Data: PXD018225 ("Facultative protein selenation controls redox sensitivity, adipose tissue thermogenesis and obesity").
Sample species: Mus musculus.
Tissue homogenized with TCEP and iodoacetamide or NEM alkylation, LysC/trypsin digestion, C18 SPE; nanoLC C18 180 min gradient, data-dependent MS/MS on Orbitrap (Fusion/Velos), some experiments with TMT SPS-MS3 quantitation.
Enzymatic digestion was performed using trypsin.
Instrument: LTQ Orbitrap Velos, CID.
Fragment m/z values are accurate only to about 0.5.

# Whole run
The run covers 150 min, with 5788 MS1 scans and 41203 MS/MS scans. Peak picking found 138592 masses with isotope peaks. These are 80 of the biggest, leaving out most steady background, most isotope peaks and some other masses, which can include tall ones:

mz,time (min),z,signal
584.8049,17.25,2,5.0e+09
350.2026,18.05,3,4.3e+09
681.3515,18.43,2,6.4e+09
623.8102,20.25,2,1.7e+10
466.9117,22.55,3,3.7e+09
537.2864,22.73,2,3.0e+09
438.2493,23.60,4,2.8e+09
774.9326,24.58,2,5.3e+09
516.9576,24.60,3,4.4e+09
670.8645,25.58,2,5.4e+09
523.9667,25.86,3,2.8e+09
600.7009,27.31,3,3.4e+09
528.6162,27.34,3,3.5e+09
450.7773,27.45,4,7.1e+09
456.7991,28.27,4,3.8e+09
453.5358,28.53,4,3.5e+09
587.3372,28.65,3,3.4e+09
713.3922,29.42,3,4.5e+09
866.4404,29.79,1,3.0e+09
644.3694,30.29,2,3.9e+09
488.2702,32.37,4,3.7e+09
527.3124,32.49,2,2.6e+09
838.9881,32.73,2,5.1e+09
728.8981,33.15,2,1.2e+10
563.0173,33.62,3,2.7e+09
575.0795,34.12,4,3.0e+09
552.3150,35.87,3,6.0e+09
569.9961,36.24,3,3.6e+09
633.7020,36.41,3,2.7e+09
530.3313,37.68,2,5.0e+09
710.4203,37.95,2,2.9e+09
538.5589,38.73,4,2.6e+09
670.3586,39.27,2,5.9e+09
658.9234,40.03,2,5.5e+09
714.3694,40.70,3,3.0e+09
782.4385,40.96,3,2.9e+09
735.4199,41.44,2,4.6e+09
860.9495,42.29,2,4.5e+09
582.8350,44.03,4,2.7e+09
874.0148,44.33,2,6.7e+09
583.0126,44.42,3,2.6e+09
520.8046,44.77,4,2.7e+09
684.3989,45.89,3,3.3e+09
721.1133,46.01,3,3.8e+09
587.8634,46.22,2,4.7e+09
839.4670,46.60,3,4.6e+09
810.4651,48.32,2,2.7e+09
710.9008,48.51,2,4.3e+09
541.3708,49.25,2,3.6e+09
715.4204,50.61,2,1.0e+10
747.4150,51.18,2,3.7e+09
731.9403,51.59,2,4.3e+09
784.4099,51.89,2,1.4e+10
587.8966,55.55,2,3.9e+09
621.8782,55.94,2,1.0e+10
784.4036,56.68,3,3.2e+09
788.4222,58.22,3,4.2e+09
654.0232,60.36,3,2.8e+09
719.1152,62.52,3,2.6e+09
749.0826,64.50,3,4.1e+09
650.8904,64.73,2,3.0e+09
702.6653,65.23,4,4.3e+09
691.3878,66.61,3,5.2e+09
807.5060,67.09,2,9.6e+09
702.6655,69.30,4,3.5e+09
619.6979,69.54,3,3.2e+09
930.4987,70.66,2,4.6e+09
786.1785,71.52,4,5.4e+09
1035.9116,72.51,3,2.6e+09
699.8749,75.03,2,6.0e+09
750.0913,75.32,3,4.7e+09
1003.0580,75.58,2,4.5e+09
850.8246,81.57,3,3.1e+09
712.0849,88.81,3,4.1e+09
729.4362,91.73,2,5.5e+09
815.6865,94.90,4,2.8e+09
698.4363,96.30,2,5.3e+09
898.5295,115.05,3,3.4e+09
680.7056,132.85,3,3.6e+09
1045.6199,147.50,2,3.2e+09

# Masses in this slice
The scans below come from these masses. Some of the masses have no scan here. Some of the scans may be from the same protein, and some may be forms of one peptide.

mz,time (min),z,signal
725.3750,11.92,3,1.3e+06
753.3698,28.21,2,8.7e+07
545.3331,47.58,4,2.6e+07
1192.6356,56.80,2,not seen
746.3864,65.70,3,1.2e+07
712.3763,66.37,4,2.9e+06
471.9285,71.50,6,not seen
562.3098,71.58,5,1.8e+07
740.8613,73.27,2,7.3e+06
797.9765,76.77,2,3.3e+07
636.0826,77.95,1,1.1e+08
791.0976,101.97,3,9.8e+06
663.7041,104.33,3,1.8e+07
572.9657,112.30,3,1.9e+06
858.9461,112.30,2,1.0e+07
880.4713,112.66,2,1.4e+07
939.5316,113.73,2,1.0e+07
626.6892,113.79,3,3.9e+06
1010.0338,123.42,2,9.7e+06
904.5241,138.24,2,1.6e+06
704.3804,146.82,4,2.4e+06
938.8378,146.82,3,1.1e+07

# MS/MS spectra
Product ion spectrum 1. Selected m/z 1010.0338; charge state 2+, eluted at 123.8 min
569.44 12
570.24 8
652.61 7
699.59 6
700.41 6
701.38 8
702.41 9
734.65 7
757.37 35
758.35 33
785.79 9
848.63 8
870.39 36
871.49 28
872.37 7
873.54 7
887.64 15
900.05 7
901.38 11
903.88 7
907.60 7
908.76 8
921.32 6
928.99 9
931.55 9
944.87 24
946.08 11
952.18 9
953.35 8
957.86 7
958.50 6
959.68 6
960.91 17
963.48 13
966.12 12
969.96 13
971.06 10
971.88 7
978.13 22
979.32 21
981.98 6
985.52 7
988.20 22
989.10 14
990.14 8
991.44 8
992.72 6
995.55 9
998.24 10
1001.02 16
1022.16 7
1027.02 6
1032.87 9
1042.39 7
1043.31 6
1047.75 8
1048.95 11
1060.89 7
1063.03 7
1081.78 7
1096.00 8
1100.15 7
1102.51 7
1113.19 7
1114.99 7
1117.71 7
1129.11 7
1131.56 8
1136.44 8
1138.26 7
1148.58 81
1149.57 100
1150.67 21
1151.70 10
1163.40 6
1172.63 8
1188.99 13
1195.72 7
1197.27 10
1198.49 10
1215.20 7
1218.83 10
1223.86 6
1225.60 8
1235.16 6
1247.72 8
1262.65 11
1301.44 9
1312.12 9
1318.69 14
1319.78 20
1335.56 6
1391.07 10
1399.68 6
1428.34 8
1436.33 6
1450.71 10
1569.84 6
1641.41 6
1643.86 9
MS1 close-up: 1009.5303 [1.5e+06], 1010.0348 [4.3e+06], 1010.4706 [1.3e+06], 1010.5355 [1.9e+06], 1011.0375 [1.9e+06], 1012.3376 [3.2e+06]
Candidates, best first:
1) [+229.1629]-NIINSSEGSSSGSGHK[+229.1629] (very likely)
Source protein: Protein FAM110B (Fam110b, Q8C739)
Peak annotations: y12 (1335.56); b9 (1131.56); b15 (1643.86); y7-H2O (870.39); y8-NH3 (958.50); y12-NH3 (1318.69); a7 (959.68); precursor-H2O++ (1001.02)

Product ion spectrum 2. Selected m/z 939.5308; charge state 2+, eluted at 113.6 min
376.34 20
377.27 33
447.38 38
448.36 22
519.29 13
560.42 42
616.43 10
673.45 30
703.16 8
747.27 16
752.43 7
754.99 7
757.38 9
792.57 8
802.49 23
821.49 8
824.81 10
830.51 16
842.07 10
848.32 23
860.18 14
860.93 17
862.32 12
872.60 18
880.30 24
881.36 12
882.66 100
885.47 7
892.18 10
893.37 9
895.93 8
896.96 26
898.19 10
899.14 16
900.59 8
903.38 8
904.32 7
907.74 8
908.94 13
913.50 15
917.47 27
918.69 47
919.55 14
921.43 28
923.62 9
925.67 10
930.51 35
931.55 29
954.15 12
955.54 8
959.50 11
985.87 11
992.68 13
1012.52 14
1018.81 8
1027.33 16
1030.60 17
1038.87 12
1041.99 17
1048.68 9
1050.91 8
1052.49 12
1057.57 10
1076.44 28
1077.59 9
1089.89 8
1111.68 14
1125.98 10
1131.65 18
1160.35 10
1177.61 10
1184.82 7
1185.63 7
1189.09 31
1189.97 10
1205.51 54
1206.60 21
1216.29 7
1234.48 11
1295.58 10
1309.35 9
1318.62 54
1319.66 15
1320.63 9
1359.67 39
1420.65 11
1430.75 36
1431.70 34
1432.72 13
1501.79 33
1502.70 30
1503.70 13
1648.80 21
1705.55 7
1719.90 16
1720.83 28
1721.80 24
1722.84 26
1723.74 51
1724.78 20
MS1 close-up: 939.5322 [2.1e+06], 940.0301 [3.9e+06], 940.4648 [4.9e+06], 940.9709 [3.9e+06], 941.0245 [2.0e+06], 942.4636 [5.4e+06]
Candidates, best first:
1) [+229.1629]-FAAC[+125.0477]TVEEILAK[+229.1629] (near certain)
Source protein: 182 kDa tankyrase-1-binding protein (Tnks1bp1, P58871)
Peak annotations: y1 (376.34); y2 (447.38); y3 (560.42); y4 (673.45); y5 (802.49); y6 (931.55); y7 (1030.60); y8 (1131.65); y9 (1359.67); y10 (1430.75); y11 (1501.79); b1 (377.27); b3 (519.29); b4 (747.27); b5 (848.32); b7 (1076.44); b8 (1205.51); b9 (1318.62); y6-H2O (913.50); precursor-H2O++ (930.51); b7 isotope (1077.59); b8 isotope (1206.60); b9 isotope (1319.66)

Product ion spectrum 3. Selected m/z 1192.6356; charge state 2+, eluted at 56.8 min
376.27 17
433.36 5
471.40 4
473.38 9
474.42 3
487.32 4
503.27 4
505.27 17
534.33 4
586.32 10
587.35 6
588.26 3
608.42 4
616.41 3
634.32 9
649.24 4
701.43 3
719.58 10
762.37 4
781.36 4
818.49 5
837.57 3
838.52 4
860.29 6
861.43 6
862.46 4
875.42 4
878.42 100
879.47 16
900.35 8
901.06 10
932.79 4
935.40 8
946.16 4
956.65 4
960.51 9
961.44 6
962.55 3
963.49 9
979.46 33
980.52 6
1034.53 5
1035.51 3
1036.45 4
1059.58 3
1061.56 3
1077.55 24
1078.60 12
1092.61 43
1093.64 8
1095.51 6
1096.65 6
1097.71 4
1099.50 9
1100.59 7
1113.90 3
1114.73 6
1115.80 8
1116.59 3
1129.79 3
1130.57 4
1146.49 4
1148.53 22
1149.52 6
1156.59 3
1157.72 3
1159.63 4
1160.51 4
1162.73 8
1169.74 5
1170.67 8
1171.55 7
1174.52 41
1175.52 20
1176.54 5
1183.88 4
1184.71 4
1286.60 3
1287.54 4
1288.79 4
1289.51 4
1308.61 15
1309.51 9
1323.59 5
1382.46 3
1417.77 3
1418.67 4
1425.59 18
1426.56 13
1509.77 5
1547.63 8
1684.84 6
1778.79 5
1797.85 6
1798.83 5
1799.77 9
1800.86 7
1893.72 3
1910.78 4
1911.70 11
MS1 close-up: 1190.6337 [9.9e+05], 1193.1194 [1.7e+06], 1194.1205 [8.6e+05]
Candidates, best first:
1) [+229.1629]-ETTNSIWN[+0.9840]IEEHINPK[+229.1629] (likely)
Source protein: Protein O-mannosyl-transferase 2 (Pomt2, Q8BGQ4), if the peptide is right
Peak annotations: y1 (376.27); y2 (473.38); y5 (837.57); y7 (1095.51); y9 (1323.59); y10 (1509.77); y14++ (963.49); b5 (762.37); b6 (875.42); b7 (1061.56); b9 (1289.51); b10 (1418.67); b11 (1547.63); b12 (1684.84); b13 (1797.85); b14 (1911.70); y7-H2O (1077.55); b8-NH3 (1159.63); a8 (1148.53); y2 isotope (474.42); b13 isotope (1798.83)

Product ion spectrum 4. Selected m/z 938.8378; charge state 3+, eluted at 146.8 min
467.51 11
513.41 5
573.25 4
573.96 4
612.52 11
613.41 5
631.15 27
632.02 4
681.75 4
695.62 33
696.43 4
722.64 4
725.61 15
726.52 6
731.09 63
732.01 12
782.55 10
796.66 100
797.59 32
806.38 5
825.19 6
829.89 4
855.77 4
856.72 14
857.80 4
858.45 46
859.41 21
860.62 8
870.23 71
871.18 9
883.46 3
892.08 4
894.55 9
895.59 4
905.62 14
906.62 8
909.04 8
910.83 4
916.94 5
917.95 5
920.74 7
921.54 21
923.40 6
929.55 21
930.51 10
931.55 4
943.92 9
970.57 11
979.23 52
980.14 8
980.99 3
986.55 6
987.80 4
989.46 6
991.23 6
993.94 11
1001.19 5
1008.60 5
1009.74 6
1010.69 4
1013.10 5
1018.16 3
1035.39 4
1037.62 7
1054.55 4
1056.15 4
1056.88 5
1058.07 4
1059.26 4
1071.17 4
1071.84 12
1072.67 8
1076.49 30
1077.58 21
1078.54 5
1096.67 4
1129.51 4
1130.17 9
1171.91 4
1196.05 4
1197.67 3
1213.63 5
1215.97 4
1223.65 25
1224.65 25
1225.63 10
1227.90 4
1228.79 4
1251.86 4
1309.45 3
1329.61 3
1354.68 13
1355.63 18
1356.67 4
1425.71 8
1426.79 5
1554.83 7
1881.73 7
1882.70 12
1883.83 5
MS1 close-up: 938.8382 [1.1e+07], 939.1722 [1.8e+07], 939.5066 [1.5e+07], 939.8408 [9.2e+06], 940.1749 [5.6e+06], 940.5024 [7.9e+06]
Candidates, best first:
1) [+229.1629]-ALVVIAHPDDEAMFFAPTMLGLAR (near certain)
Source protein: N-acetylglucosaminyl-phosphatidylinositol de-N-acetylase (Pigl, Q5SX19)
Peak annotations: y8 (858.45); y9 (929.55); y10 (1076.49); y11 (1223.65); y12 (1354.68); y13 (1425.71); y14 (1554.83); b3 (513.41); b5 (725.61); b7++ (467.51); b10++ (631.15); b11++ (695.62); b12++ (731.09); b14++ (870.23); b15++ (943.92); b16++ (979.23); a7 (905.62); b4 or y11++ (612.52); b13++ or b6 (796.66); b5 isotope (726.52); y8 isotope (859.41); y9 isotope (930.51); y10 isotope (1077.58); y13 isotope (1426.79)

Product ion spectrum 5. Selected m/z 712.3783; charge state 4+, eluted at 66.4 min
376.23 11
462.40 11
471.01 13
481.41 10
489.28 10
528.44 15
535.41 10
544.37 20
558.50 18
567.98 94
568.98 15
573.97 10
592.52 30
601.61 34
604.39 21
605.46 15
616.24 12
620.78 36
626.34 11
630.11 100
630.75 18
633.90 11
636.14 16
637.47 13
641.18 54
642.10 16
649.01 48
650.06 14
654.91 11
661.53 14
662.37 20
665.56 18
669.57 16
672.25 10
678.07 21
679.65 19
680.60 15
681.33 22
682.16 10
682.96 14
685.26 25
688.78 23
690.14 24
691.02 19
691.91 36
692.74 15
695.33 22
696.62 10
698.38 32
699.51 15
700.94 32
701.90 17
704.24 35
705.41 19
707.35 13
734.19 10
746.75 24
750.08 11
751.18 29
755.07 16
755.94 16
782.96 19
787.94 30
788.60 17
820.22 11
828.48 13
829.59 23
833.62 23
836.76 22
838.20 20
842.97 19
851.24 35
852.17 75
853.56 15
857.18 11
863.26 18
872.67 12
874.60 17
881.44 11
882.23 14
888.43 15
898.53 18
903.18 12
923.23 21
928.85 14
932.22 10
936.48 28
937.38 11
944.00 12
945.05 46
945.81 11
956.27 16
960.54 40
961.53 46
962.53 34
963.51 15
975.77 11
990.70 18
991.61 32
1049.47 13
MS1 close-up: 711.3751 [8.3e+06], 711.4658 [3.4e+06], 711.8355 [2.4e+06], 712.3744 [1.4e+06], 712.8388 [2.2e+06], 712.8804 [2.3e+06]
Candidates, best first:
1) [+229.1629]-DNEFTSK[+229.1629]PWHWPINYQGLR (very likely)
Source protein: Protein O-mannosyl-transferase 2 (Pomt2, Q8BGQ4)
Peak annotations: y8 (960.54); y9++ (573.97); b7++ (641.18); b10++ (851.24); b10+++ (567.98); b11++ (944.00)

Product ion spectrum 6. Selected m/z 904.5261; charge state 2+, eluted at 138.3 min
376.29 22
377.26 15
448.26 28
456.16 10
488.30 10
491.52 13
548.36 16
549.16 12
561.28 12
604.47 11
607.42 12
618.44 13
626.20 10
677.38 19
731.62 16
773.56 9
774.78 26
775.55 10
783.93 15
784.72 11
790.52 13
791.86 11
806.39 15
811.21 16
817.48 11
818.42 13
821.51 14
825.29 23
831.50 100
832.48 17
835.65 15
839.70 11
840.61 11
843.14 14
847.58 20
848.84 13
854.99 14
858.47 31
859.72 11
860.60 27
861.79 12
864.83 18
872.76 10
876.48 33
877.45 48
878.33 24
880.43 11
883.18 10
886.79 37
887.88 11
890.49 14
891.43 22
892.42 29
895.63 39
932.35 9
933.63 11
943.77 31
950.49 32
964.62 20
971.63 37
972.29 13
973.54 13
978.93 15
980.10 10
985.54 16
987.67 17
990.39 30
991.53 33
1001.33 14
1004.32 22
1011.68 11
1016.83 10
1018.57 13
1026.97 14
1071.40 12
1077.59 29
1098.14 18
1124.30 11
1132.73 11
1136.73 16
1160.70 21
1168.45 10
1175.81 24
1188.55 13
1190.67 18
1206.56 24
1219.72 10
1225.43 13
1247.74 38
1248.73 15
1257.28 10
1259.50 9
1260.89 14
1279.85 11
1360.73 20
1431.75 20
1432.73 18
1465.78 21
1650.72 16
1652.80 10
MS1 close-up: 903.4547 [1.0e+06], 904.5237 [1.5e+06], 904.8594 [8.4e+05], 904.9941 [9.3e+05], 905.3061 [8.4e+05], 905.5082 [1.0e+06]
Candidates, best first:
1) [+229.1629]-FALGLSGGSLVSMLAR (near certain)
Source protein: 6-phosphogluconolactonase (Pgls, Q9CQ60)
Peak annotations: y8 (876.48); y9 (933.63); y10 (990.39); y11 (1077.59); y12 (1190.67); y13 (1247.74); y14 (1360.73); y15 (1431.75); b1 (377.26); b2 (448.26); b3 (561.28); b4 (618.44); b6 (818.42); b10 (1132.73); y10-NH3 (973.54); a6 (790.52); a7 (847.58); precursor-H2O++ (895.63); y13 isotope (1248.73); y15 isotope (1432.73)

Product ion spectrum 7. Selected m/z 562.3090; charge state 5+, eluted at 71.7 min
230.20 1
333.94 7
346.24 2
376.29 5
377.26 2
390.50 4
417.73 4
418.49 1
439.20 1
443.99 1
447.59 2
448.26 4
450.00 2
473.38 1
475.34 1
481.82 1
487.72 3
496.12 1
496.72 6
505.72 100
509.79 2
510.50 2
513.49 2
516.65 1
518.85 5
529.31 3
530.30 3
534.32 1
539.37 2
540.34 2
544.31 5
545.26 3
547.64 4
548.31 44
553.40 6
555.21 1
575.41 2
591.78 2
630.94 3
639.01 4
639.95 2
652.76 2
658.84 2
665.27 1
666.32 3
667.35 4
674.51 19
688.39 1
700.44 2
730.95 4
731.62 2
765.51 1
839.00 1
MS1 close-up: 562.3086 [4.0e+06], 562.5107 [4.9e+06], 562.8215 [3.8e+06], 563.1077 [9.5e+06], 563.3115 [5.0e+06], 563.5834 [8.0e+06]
Candidates, best first:
1) [+229.1629]-AVEHLDDLPGALS[-18.0106]ELSDLHAHK[+229.1629] (toss-up)
2) [+229.1629]-AVEHLDDLPGALSE[-18.0106]LSDLHAHK[+229.1629] (long shot)
3) [+229.1629]-AVEHLDDLPGALSELS[-18.0106]DLHAHK[+229.1629] (long shot)
4) [+229.1629]-AVEHLDDLPGALSELSD[-18.0106]LHAHK[+229.1629] (long shot)
Source protein: Hemoglobin subunit alpha (HBA, P01966, Bos taurus) (or a close relative), a common contaminant, if the peptide is right
Peak annotations for the leading candidate: y1 (376.29); y7++ (518.85); b3 (529.31); b4 (666.32); b11++ or y10++ (674.51); y1 isotope (377.26)

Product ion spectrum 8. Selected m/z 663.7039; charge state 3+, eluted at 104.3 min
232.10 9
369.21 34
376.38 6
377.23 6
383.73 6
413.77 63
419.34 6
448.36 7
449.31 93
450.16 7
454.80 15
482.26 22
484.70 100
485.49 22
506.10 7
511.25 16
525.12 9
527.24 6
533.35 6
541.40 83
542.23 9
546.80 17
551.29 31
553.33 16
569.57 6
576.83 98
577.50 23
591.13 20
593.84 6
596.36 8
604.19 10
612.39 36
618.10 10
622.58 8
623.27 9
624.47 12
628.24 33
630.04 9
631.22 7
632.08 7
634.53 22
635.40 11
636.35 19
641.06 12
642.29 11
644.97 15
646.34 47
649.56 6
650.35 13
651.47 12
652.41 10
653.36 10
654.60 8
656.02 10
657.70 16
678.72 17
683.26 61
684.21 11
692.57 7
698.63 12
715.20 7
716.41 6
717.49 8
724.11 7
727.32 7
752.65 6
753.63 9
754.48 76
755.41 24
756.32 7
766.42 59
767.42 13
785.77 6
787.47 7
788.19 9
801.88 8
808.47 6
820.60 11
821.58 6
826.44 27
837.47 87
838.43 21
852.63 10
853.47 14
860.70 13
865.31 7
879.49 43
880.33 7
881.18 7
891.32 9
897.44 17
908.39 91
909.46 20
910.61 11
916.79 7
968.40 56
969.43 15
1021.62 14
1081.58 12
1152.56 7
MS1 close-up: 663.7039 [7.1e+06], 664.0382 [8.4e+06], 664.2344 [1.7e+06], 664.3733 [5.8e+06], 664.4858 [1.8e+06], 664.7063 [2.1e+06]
Candidates, best first:
1) [+229.1629]-C[+125.0477]PSIAAAIAAVNALHGR (near certain)
Source protein: RNA-binding protein 39 (Rbm39, Q8VH51)
Peak annotations: y2 (232.10); y3 (369.21); y4 (482.26); y5 (553.33); y7 (766.42); y7++ (383.73); y8 (837.47); y8++ (419.34); y9++ (454.80); y10 (1021.62); y10++ (511.25); y11++ (546.80); y13++ (618.10); b5 (826.44); b6 (897.44); b7 (968.40); b8 (1081.58); b8++ (541.40); b9 (1152.56); b9++ (576.83); b10++ (612.39); b13++ (754.48); y6-NH3 (650.35); b5-H2O (808.47); a2 (527.24); b15++ or b6-H2O (879.49); y9 or b16++ (908.39); precursor-H2O+++ (657.70); y7 isotope (767.42); y8 isotope (838.43); b7 isotope (969.43)

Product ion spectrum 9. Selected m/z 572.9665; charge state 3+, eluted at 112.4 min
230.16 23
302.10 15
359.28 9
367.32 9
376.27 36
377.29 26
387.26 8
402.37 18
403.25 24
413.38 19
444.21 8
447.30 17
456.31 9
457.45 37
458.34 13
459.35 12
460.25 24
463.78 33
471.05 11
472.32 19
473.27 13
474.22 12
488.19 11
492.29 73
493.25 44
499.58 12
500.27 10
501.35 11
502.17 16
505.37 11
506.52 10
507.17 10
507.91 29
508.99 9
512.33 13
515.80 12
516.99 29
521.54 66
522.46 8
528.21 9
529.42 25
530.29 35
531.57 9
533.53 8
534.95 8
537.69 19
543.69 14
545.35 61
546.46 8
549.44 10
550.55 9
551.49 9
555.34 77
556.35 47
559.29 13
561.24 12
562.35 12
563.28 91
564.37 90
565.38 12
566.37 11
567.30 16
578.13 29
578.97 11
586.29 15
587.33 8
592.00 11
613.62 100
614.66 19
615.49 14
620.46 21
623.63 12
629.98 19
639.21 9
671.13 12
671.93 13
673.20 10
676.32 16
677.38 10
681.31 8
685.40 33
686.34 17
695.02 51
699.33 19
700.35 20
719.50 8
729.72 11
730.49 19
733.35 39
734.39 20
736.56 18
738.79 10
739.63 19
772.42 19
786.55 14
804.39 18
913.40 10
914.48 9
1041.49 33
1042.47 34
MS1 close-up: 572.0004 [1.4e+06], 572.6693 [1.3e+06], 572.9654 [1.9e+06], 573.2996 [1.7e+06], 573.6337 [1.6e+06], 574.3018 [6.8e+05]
Candidates, best first:
1) [+229.1629]-WGLVC[+125.0477]AGLADMAR (near certain)
Source protein: Mitochondrial pyruvate carrier 2 (Mpc2, Q9D023)
Peak annotations: y4 (492.29); y5 (563.28); y6 (676.32); y7 (733.35); y7++ (367.32); y8 (804.39); y9++ (516.99); b3 (586.29); b4 (685.40); b5 (913.40); b7 (1041.49); b7++ (521.54); b9++ (613.62); b11++ (736.56); b4 isotope (686.34); y7 isotope (734.39)

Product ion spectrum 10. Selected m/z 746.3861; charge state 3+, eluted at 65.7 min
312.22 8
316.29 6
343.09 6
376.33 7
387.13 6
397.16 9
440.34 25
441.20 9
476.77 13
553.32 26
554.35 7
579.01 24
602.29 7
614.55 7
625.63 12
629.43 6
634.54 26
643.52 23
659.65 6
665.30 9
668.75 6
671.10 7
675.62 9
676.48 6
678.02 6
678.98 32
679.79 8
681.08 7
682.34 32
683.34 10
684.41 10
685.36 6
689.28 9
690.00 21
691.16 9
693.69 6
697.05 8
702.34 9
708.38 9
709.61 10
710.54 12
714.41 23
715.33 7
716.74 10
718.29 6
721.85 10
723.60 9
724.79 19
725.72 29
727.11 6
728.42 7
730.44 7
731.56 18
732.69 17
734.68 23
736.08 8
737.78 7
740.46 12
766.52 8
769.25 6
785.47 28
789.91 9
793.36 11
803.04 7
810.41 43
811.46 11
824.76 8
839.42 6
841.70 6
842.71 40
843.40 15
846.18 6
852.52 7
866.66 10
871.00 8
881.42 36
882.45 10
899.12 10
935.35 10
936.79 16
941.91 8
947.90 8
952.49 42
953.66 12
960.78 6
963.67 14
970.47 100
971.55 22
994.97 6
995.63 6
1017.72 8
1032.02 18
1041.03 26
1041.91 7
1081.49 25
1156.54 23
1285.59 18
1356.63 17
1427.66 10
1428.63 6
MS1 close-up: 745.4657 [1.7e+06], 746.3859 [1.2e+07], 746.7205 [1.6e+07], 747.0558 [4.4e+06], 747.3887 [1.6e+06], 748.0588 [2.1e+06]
Candidates, best first:
1) [+229.1629]-LC[+125.0477]LTGQWEAAQELQHR (near certain)
Source protein: 4-hydroxy-2-oxoglutarate aldolase, mitochondrial (Hoga1, Q9DCU9)
Peak annotations: y2 (312.22); y3 (440.34); y4 (553.32); y5 (682.34); y6 (810.41); y7 (881.42); y8 (952.49); y8++ (476.77); y9 (1081.49); y12++ (727.11); y15++ (947.90); b3 (684.41); b4 (785.47); b6 (970.47); b7 (1156.54); b8 (1285.59); b8++ (643.52); b9 (1356.63); b9++ (678.98); b10 (1427.66); b10++ (714.41); b12++ (842.71); b14++ (963.67); b15++ (1032.02); y5-NH3 (665.30); y6-NH3 (793.36); y10++ or b8-H2O++ (634.54); precursor-H2O+++ (740.46); y3 isotope (441.20); y4 isotope (554.35); y5 isotope (683.34); b3 isotope (685.36); y6 isotope (811.46); y7 isotope (882.45); y8 isotope (953.66); b6 isotope (971.55); b10 isotope (1428.63)

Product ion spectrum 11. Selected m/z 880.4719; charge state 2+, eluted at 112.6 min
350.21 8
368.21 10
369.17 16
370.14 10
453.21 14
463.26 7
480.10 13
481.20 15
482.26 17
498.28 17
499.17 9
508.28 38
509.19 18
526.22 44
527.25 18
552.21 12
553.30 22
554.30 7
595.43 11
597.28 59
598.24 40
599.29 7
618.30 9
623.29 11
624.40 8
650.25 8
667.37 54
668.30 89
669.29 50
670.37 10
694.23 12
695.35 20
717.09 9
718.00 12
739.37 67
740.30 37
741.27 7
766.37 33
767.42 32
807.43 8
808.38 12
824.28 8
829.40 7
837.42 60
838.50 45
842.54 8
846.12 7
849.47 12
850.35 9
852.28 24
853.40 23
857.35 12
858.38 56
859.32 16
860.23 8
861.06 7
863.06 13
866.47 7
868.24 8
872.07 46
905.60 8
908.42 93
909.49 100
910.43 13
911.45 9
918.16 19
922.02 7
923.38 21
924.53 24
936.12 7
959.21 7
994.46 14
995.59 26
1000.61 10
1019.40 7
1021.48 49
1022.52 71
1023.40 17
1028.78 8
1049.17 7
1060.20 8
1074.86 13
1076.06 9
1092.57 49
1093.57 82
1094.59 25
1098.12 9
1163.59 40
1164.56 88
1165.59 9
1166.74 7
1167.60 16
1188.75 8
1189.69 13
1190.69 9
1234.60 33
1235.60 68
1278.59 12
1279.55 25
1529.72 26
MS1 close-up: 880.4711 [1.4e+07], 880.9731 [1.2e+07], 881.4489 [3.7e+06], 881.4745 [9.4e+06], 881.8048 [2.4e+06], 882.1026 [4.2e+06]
Compared with scan 8, the neutral mass is about 229.16 Da lighter. The peaks in common include that scan's y3, y4, y5, y7, y8 and y10. Moved by the same mass: scan 8's b5 to 597.28, b6 to 668.30, b7 to 739.37, b8 to 852.28, b9 to 923.38.
Candidates, best first:
1) C[+125.0477]PSIAAAIAAVNALHGR (near certain)
Source protein: RNA-binding protein 39 (Rbm39, Q8VH51)
Peak annotations: y3 (369.17); y4 (482.26); y5 (553.30); y6 (667.37); y7 (766.37); y8 (837.42); y9 (908.42); y10 (1021.48); y11 (1092.57); y12 (1163.59); y13 (1234.60); y15++ (718.00); b4 (526.22); b5 (597.28); b6 (668.30); b7 (739.37); b8 (852.28); b9 (923.38); b10 (994.46); b11 (1093.57); b13 (1278.59); a4 (498.28); b4 isotope (527.25); y5 isotope (554.30); b6 isotope (669.29); b7 isotope (740.30); b11 isotope (1094.59)

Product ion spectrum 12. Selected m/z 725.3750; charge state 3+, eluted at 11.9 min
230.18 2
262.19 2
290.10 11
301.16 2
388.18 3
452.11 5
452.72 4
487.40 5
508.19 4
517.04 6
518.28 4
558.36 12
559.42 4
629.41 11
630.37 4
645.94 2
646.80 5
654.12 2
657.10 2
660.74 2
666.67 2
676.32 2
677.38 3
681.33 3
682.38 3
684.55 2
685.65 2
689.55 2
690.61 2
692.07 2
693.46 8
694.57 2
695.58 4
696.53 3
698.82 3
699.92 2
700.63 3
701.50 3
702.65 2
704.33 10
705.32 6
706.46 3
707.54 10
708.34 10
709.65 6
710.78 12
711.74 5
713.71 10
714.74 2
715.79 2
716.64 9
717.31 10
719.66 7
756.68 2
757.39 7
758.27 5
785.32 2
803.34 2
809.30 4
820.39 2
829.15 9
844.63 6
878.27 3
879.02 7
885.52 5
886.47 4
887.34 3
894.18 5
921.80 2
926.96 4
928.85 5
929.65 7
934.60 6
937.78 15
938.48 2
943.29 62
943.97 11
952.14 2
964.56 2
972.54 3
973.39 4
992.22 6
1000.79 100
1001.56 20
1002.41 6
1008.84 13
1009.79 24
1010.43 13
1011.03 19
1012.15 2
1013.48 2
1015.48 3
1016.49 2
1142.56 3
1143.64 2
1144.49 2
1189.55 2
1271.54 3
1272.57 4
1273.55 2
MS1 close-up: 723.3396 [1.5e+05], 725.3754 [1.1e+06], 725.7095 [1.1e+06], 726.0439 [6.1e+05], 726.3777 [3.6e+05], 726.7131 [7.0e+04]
Candidates, best first:
1) [+229.1629]-ASVAAQQQEETQRVEDR (near certain)
Source protein: E3 ubiquitin-protein ligase ZNF598 (Znf598, Q80YR4)
Peak annotations: y2 (290.10); y14++ (844.63); y16++ (937.78); b1 (301.16); b2 (388.18); b3 (487.40); b4 (558.36); b5 (629.41); b6 (757.39); b8 (1013.48); b9 (1142.56); b13++ (829.15); b15++ (943.29); b16++ (1000.79); b4 isotope (559.42); b5 isotope (630.37); b9 isotope (1143.64)

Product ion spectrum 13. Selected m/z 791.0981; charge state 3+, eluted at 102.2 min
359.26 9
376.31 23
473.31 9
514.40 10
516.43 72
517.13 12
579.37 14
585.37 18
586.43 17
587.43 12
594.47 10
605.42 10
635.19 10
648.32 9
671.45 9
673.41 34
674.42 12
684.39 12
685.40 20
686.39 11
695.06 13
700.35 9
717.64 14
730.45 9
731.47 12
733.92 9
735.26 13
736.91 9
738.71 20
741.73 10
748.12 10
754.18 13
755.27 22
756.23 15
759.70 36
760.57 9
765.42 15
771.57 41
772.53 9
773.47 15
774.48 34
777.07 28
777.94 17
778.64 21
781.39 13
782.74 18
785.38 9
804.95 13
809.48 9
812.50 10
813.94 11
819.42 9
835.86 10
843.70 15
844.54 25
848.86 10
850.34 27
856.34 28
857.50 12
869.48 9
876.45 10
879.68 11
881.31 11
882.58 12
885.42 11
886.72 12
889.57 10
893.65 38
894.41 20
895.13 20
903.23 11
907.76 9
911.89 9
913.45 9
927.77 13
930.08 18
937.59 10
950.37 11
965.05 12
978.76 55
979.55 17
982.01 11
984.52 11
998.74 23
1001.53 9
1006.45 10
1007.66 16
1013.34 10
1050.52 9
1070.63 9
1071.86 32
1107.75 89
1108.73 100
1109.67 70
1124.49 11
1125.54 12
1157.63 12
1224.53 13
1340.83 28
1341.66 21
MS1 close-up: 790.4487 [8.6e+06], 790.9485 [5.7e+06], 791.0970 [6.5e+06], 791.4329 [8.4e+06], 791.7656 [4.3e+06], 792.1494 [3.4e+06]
Candidates, best first:
1) [+229.1629]-WGLVC[+125.0477]AGLADMARPAEK[+229.1629] (near certain)
Source protein: Mitochondrial pyruvate carrier 2 (Mpc2, Q9D023)
Peak annotations: y1 (376.31); y4 (673.41); y7++ (516.43); y14++ (893.65); y16++ (978.76); b2 (473.31); b4 (685.40); b5 (913.45); b6 (984.52); b10 (1340.83); b12++ (771.57); b16++ (998.74); precursor-H2O+++ (785.38); y4 isotope (674.42); b4 isotope (686.39); b10 isotope (1341.66)

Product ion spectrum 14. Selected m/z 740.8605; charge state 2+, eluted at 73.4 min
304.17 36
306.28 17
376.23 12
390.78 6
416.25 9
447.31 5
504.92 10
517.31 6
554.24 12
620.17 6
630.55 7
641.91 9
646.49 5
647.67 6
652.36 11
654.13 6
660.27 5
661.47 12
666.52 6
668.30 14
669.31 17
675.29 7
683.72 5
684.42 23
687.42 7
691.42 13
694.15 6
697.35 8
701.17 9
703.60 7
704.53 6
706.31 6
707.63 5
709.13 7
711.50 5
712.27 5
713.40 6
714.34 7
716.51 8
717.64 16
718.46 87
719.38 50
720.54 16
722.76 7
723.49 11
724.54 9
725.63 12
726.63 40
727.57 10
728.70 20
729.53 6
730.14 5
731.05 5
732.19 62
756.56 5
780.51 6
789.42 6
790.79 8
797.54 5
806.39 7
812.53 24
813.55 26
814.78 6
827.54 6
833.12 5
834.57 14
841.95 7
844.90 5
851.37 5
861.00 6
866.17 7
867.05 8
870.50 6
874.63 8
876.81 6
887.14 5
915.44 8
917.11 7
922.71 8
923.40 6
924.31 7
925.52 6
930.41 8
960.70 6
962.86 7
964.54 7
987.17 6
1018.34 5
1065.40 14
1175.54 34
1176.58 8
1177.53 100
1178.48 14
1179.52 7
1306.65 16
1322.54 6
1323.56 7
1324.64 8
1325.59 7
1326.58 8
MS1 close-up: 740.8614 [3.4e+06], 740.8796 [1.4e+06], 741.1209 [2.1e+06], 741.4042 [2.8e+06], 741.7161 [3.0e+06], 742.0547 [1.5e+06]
Candidates, best first:
1) [+229.1629]-WTLGFC[+125.0477]DER (near certain)
Source protein: 6-phosphogluconolactonase (Pgls, Q9CQ60)
Peak annotations: y2 (304.17); y6 (851.37); y8 (1065.40); b1 (416.25); b2 (517.31); b4 (687.42); b5 (834.57); b7 (1177.53); b8 (1306.65); b4-H2O (669.31); precursor-H2O++ (732.19); b7 isotope (1178.48)

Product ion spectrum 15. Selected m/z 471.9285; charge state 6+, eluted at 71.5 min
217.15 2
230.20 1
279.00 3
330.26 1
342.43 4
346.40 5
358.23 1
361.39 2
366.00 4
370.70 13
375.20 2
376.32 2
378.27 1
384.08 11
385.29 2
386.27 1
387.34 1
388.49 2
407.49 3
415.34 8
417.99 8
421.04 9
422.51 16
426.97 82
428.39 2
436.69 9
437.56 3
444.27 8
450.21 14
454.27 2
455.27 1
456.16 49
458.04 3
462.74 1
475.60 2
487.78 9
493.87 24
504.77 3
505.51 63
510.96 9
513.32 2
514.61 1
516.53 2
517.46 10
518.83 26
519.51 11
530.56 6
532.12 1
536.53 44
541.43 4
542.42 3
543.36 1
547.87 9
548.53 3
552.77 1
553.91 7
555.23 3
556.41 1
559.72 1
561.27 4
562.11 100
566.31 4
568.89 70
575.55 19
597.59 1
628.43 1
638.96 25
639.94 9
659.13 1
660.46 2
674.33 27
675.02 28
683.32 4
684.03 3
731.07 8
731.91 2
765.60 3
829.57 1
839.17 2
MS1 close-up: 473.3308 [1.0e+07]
Candidates, best first:
1) [+229.1629]-AVEHLDDLPGALSELSDLHAHK[+229.1629] selected as M+1 (near certain)
Source protein: Hemoglobin subunit alpha (HBA, P01966, Bos taurus) (or a close relative), a common contaminant
Peak annotations: y1 (376.32); y4++ (361.39); y5++ (417.99); y7++ (518.83); y8++ (575.55); y11+++ (493.87); y12+++ (517.46); y13+++ (536.53); y14+++ (568.89); b7++ (505.51); b8++ (562.11); b11++ (674.33); b14++ (839.17); b10++ or y16-H2O+++ (638.96)

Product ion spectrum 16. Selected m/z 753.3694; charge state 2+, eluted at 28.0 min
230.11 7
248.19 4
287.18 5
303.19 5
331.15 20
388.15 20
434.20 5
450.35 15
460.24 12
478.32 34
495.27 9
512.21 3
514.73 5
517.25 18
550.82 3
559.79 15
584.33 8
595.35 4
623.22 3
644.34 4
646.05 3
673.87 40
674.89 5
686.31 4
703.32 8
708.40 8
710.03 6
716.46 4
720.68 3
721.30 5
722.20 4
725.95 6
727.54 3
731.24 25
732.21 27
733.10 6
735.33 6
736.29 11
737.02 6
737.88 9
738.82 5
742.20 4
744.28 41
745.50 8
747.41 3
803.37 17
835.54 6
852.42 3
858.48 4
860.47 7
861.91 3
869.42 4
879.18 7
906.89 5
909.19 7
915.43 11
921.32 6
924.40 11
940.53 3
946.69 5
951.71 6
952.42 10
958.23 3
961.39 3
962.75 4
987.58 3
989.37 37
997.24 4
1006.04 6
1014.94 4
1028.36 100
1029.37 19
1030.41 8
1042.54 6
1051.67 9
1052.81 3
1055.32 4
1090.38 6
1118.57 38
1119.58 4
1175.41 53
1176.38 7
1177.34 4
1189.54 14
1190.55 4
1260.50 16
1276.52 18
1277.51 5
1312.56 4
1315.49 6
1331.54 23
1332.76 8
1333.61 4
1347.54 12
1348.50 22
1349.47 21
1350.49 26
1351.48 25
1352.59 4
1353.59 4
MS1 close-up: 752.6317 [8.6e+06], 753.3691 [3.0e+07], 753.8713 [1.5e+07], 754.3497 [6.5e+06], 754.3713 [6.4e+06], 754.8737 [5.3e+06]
Candidates, best first:
1) [+229.1629]-TFPC[+125.0477]GEEAAAR (near certain)
Source protein: 182 kDa tankyrase-1-binding protein (Tnks1bp1, P58871)
Peak annotations: y4 (388.15); y5 (517.25); y7 (703.32); y9 (1028.36); y10 (1175.41); b1 (331.15); b2 (478.32); b4 (803.37); b5 (860.47); b6 (989.37); b7 (1118.57); b8 (1189.54); b9 (1260.50); b10 (1331.54); y7-NH3 (686.31); b2-H2O (460.24); a1 (303.19); a2 (450.35); a6 (961.39); precursor-H2O++ (744.28); y9 isotope (1029.37); b7 isotope (1119.58); y10 isotope (1176.38); b8 isotope (1190.55)

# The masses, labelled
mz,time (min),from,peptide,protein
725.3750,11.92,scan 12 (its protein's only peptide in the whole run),[+229.1629]-ASVAAQQQEETQRVEDR,Znf598 (rests on one peptide)
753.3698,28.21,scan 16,[+229.1629]-TFPC[+125.0477]GEEAAAR,Tnks1bp1
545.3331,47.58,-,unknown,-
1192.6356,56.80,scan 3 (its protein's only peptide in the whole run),[+229.1629]-ETTNSIWN[+0.9840]IEEHINPK[+229.1629] (uncertain),"Pomt2, if the peptide is right (rests on one peptide)"
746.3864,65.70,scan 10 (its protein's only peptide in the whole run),[+229.1629]-LC[+125.0477]LTGQWEAAQELQHR,Hoga1 (rests on one peptide)
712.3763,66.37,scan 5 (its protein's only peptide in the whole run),[+229.1629]-DNEFTSK[+229.1629]PWHWPINYQGLR,Pomt2 (rests on one peptide)
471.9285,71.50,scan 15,[+229.1629]-AVEHLDDLPGALSELSDLHAHK[+229.1629] selected as M+1,"HBA of Bos taurus (or a close relative), a contaminant"
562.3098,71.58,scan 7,[+229.1629]-AVEHLDDLPGALS[-18.0106]ELSDLHAHK[+229.1629] (only a guess),"HBA of Bos taurus (or a close relative), a contaminant, if the peptide is right"
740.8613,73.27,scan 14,[+229.1629]-WTLGFC[+125.0477]DER,Pgls
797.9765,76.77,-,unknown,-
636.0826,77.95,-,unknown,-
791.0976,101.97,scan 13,[+229.1629]-WGLVC[+125.0477]AGLADMARPAEK[+229.1629],Mpc2
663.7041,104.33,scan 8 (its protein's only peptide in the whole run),[+229.1629]-C[+125.0477]PSIAAAIAAVNALHGR,Rbm39 (rests on one peptide)
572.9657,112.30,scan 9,[+229.1629]-WGLVC[+125.0477]AGLADMAR,Mpc2
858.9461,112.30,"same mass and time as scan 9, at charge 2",[+229.1629]-WGLVC[+125.0477]AGLADMAR,Mpc2
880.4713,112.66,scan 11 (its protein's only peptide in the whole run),C[+125.0477]PSIAAAIAAVNALHGR,Rbm39 (rests on one peptide)
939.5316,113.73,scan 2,[+229.1629]-FAAC[+125.0477]TVEEILAK[+229.1629],Tnks1bp1
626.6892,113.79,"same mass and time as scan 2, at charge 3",[+229.1629]-FAAC[+125.0477]TVEEILAK[+229.1629],Tnks1bp1
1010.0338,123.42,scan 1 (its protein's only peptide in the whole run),[+229.1629]-NIINSSEGSSSGSGHK[+229.1629],Fam110b (rests on one peptide)
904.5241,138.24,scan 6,[+229.1629]-FALGLSGGSLVSMLAR,Pgls
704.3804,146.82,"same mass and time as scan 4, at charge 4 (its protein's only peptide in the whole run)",[+229.1629]-ALVVIAHPDDEAMFFAPTMLGLAR,Pigl (rests on one peptide)
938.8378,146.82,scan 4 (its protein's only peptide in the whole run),[+229.1629]-ALVVIAHPDDEAMFFAPTMLGLAR,Pigl (rests on one peptide)

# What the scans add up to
- Scans 2 and 16: 2 peptides of 182 kDa tankyrase-1-binding protein (Tnks1bp1, P58871). These scans cover residues 156-167 and 403-413 of its 1720 residues.
- Scans 6 and 14: 2 peptides of 6-phosphogluconolactonase (Pgls, Q9CQ60). These scans cover residues 41-56 and 73-81 of its 257 residues.
- Scans 9 and 13: 2 peptides of Mitochondrial pyruvate carrier 2 (Mpc2, Q9D023). These scans cover residues 50-66 of its 127 residues.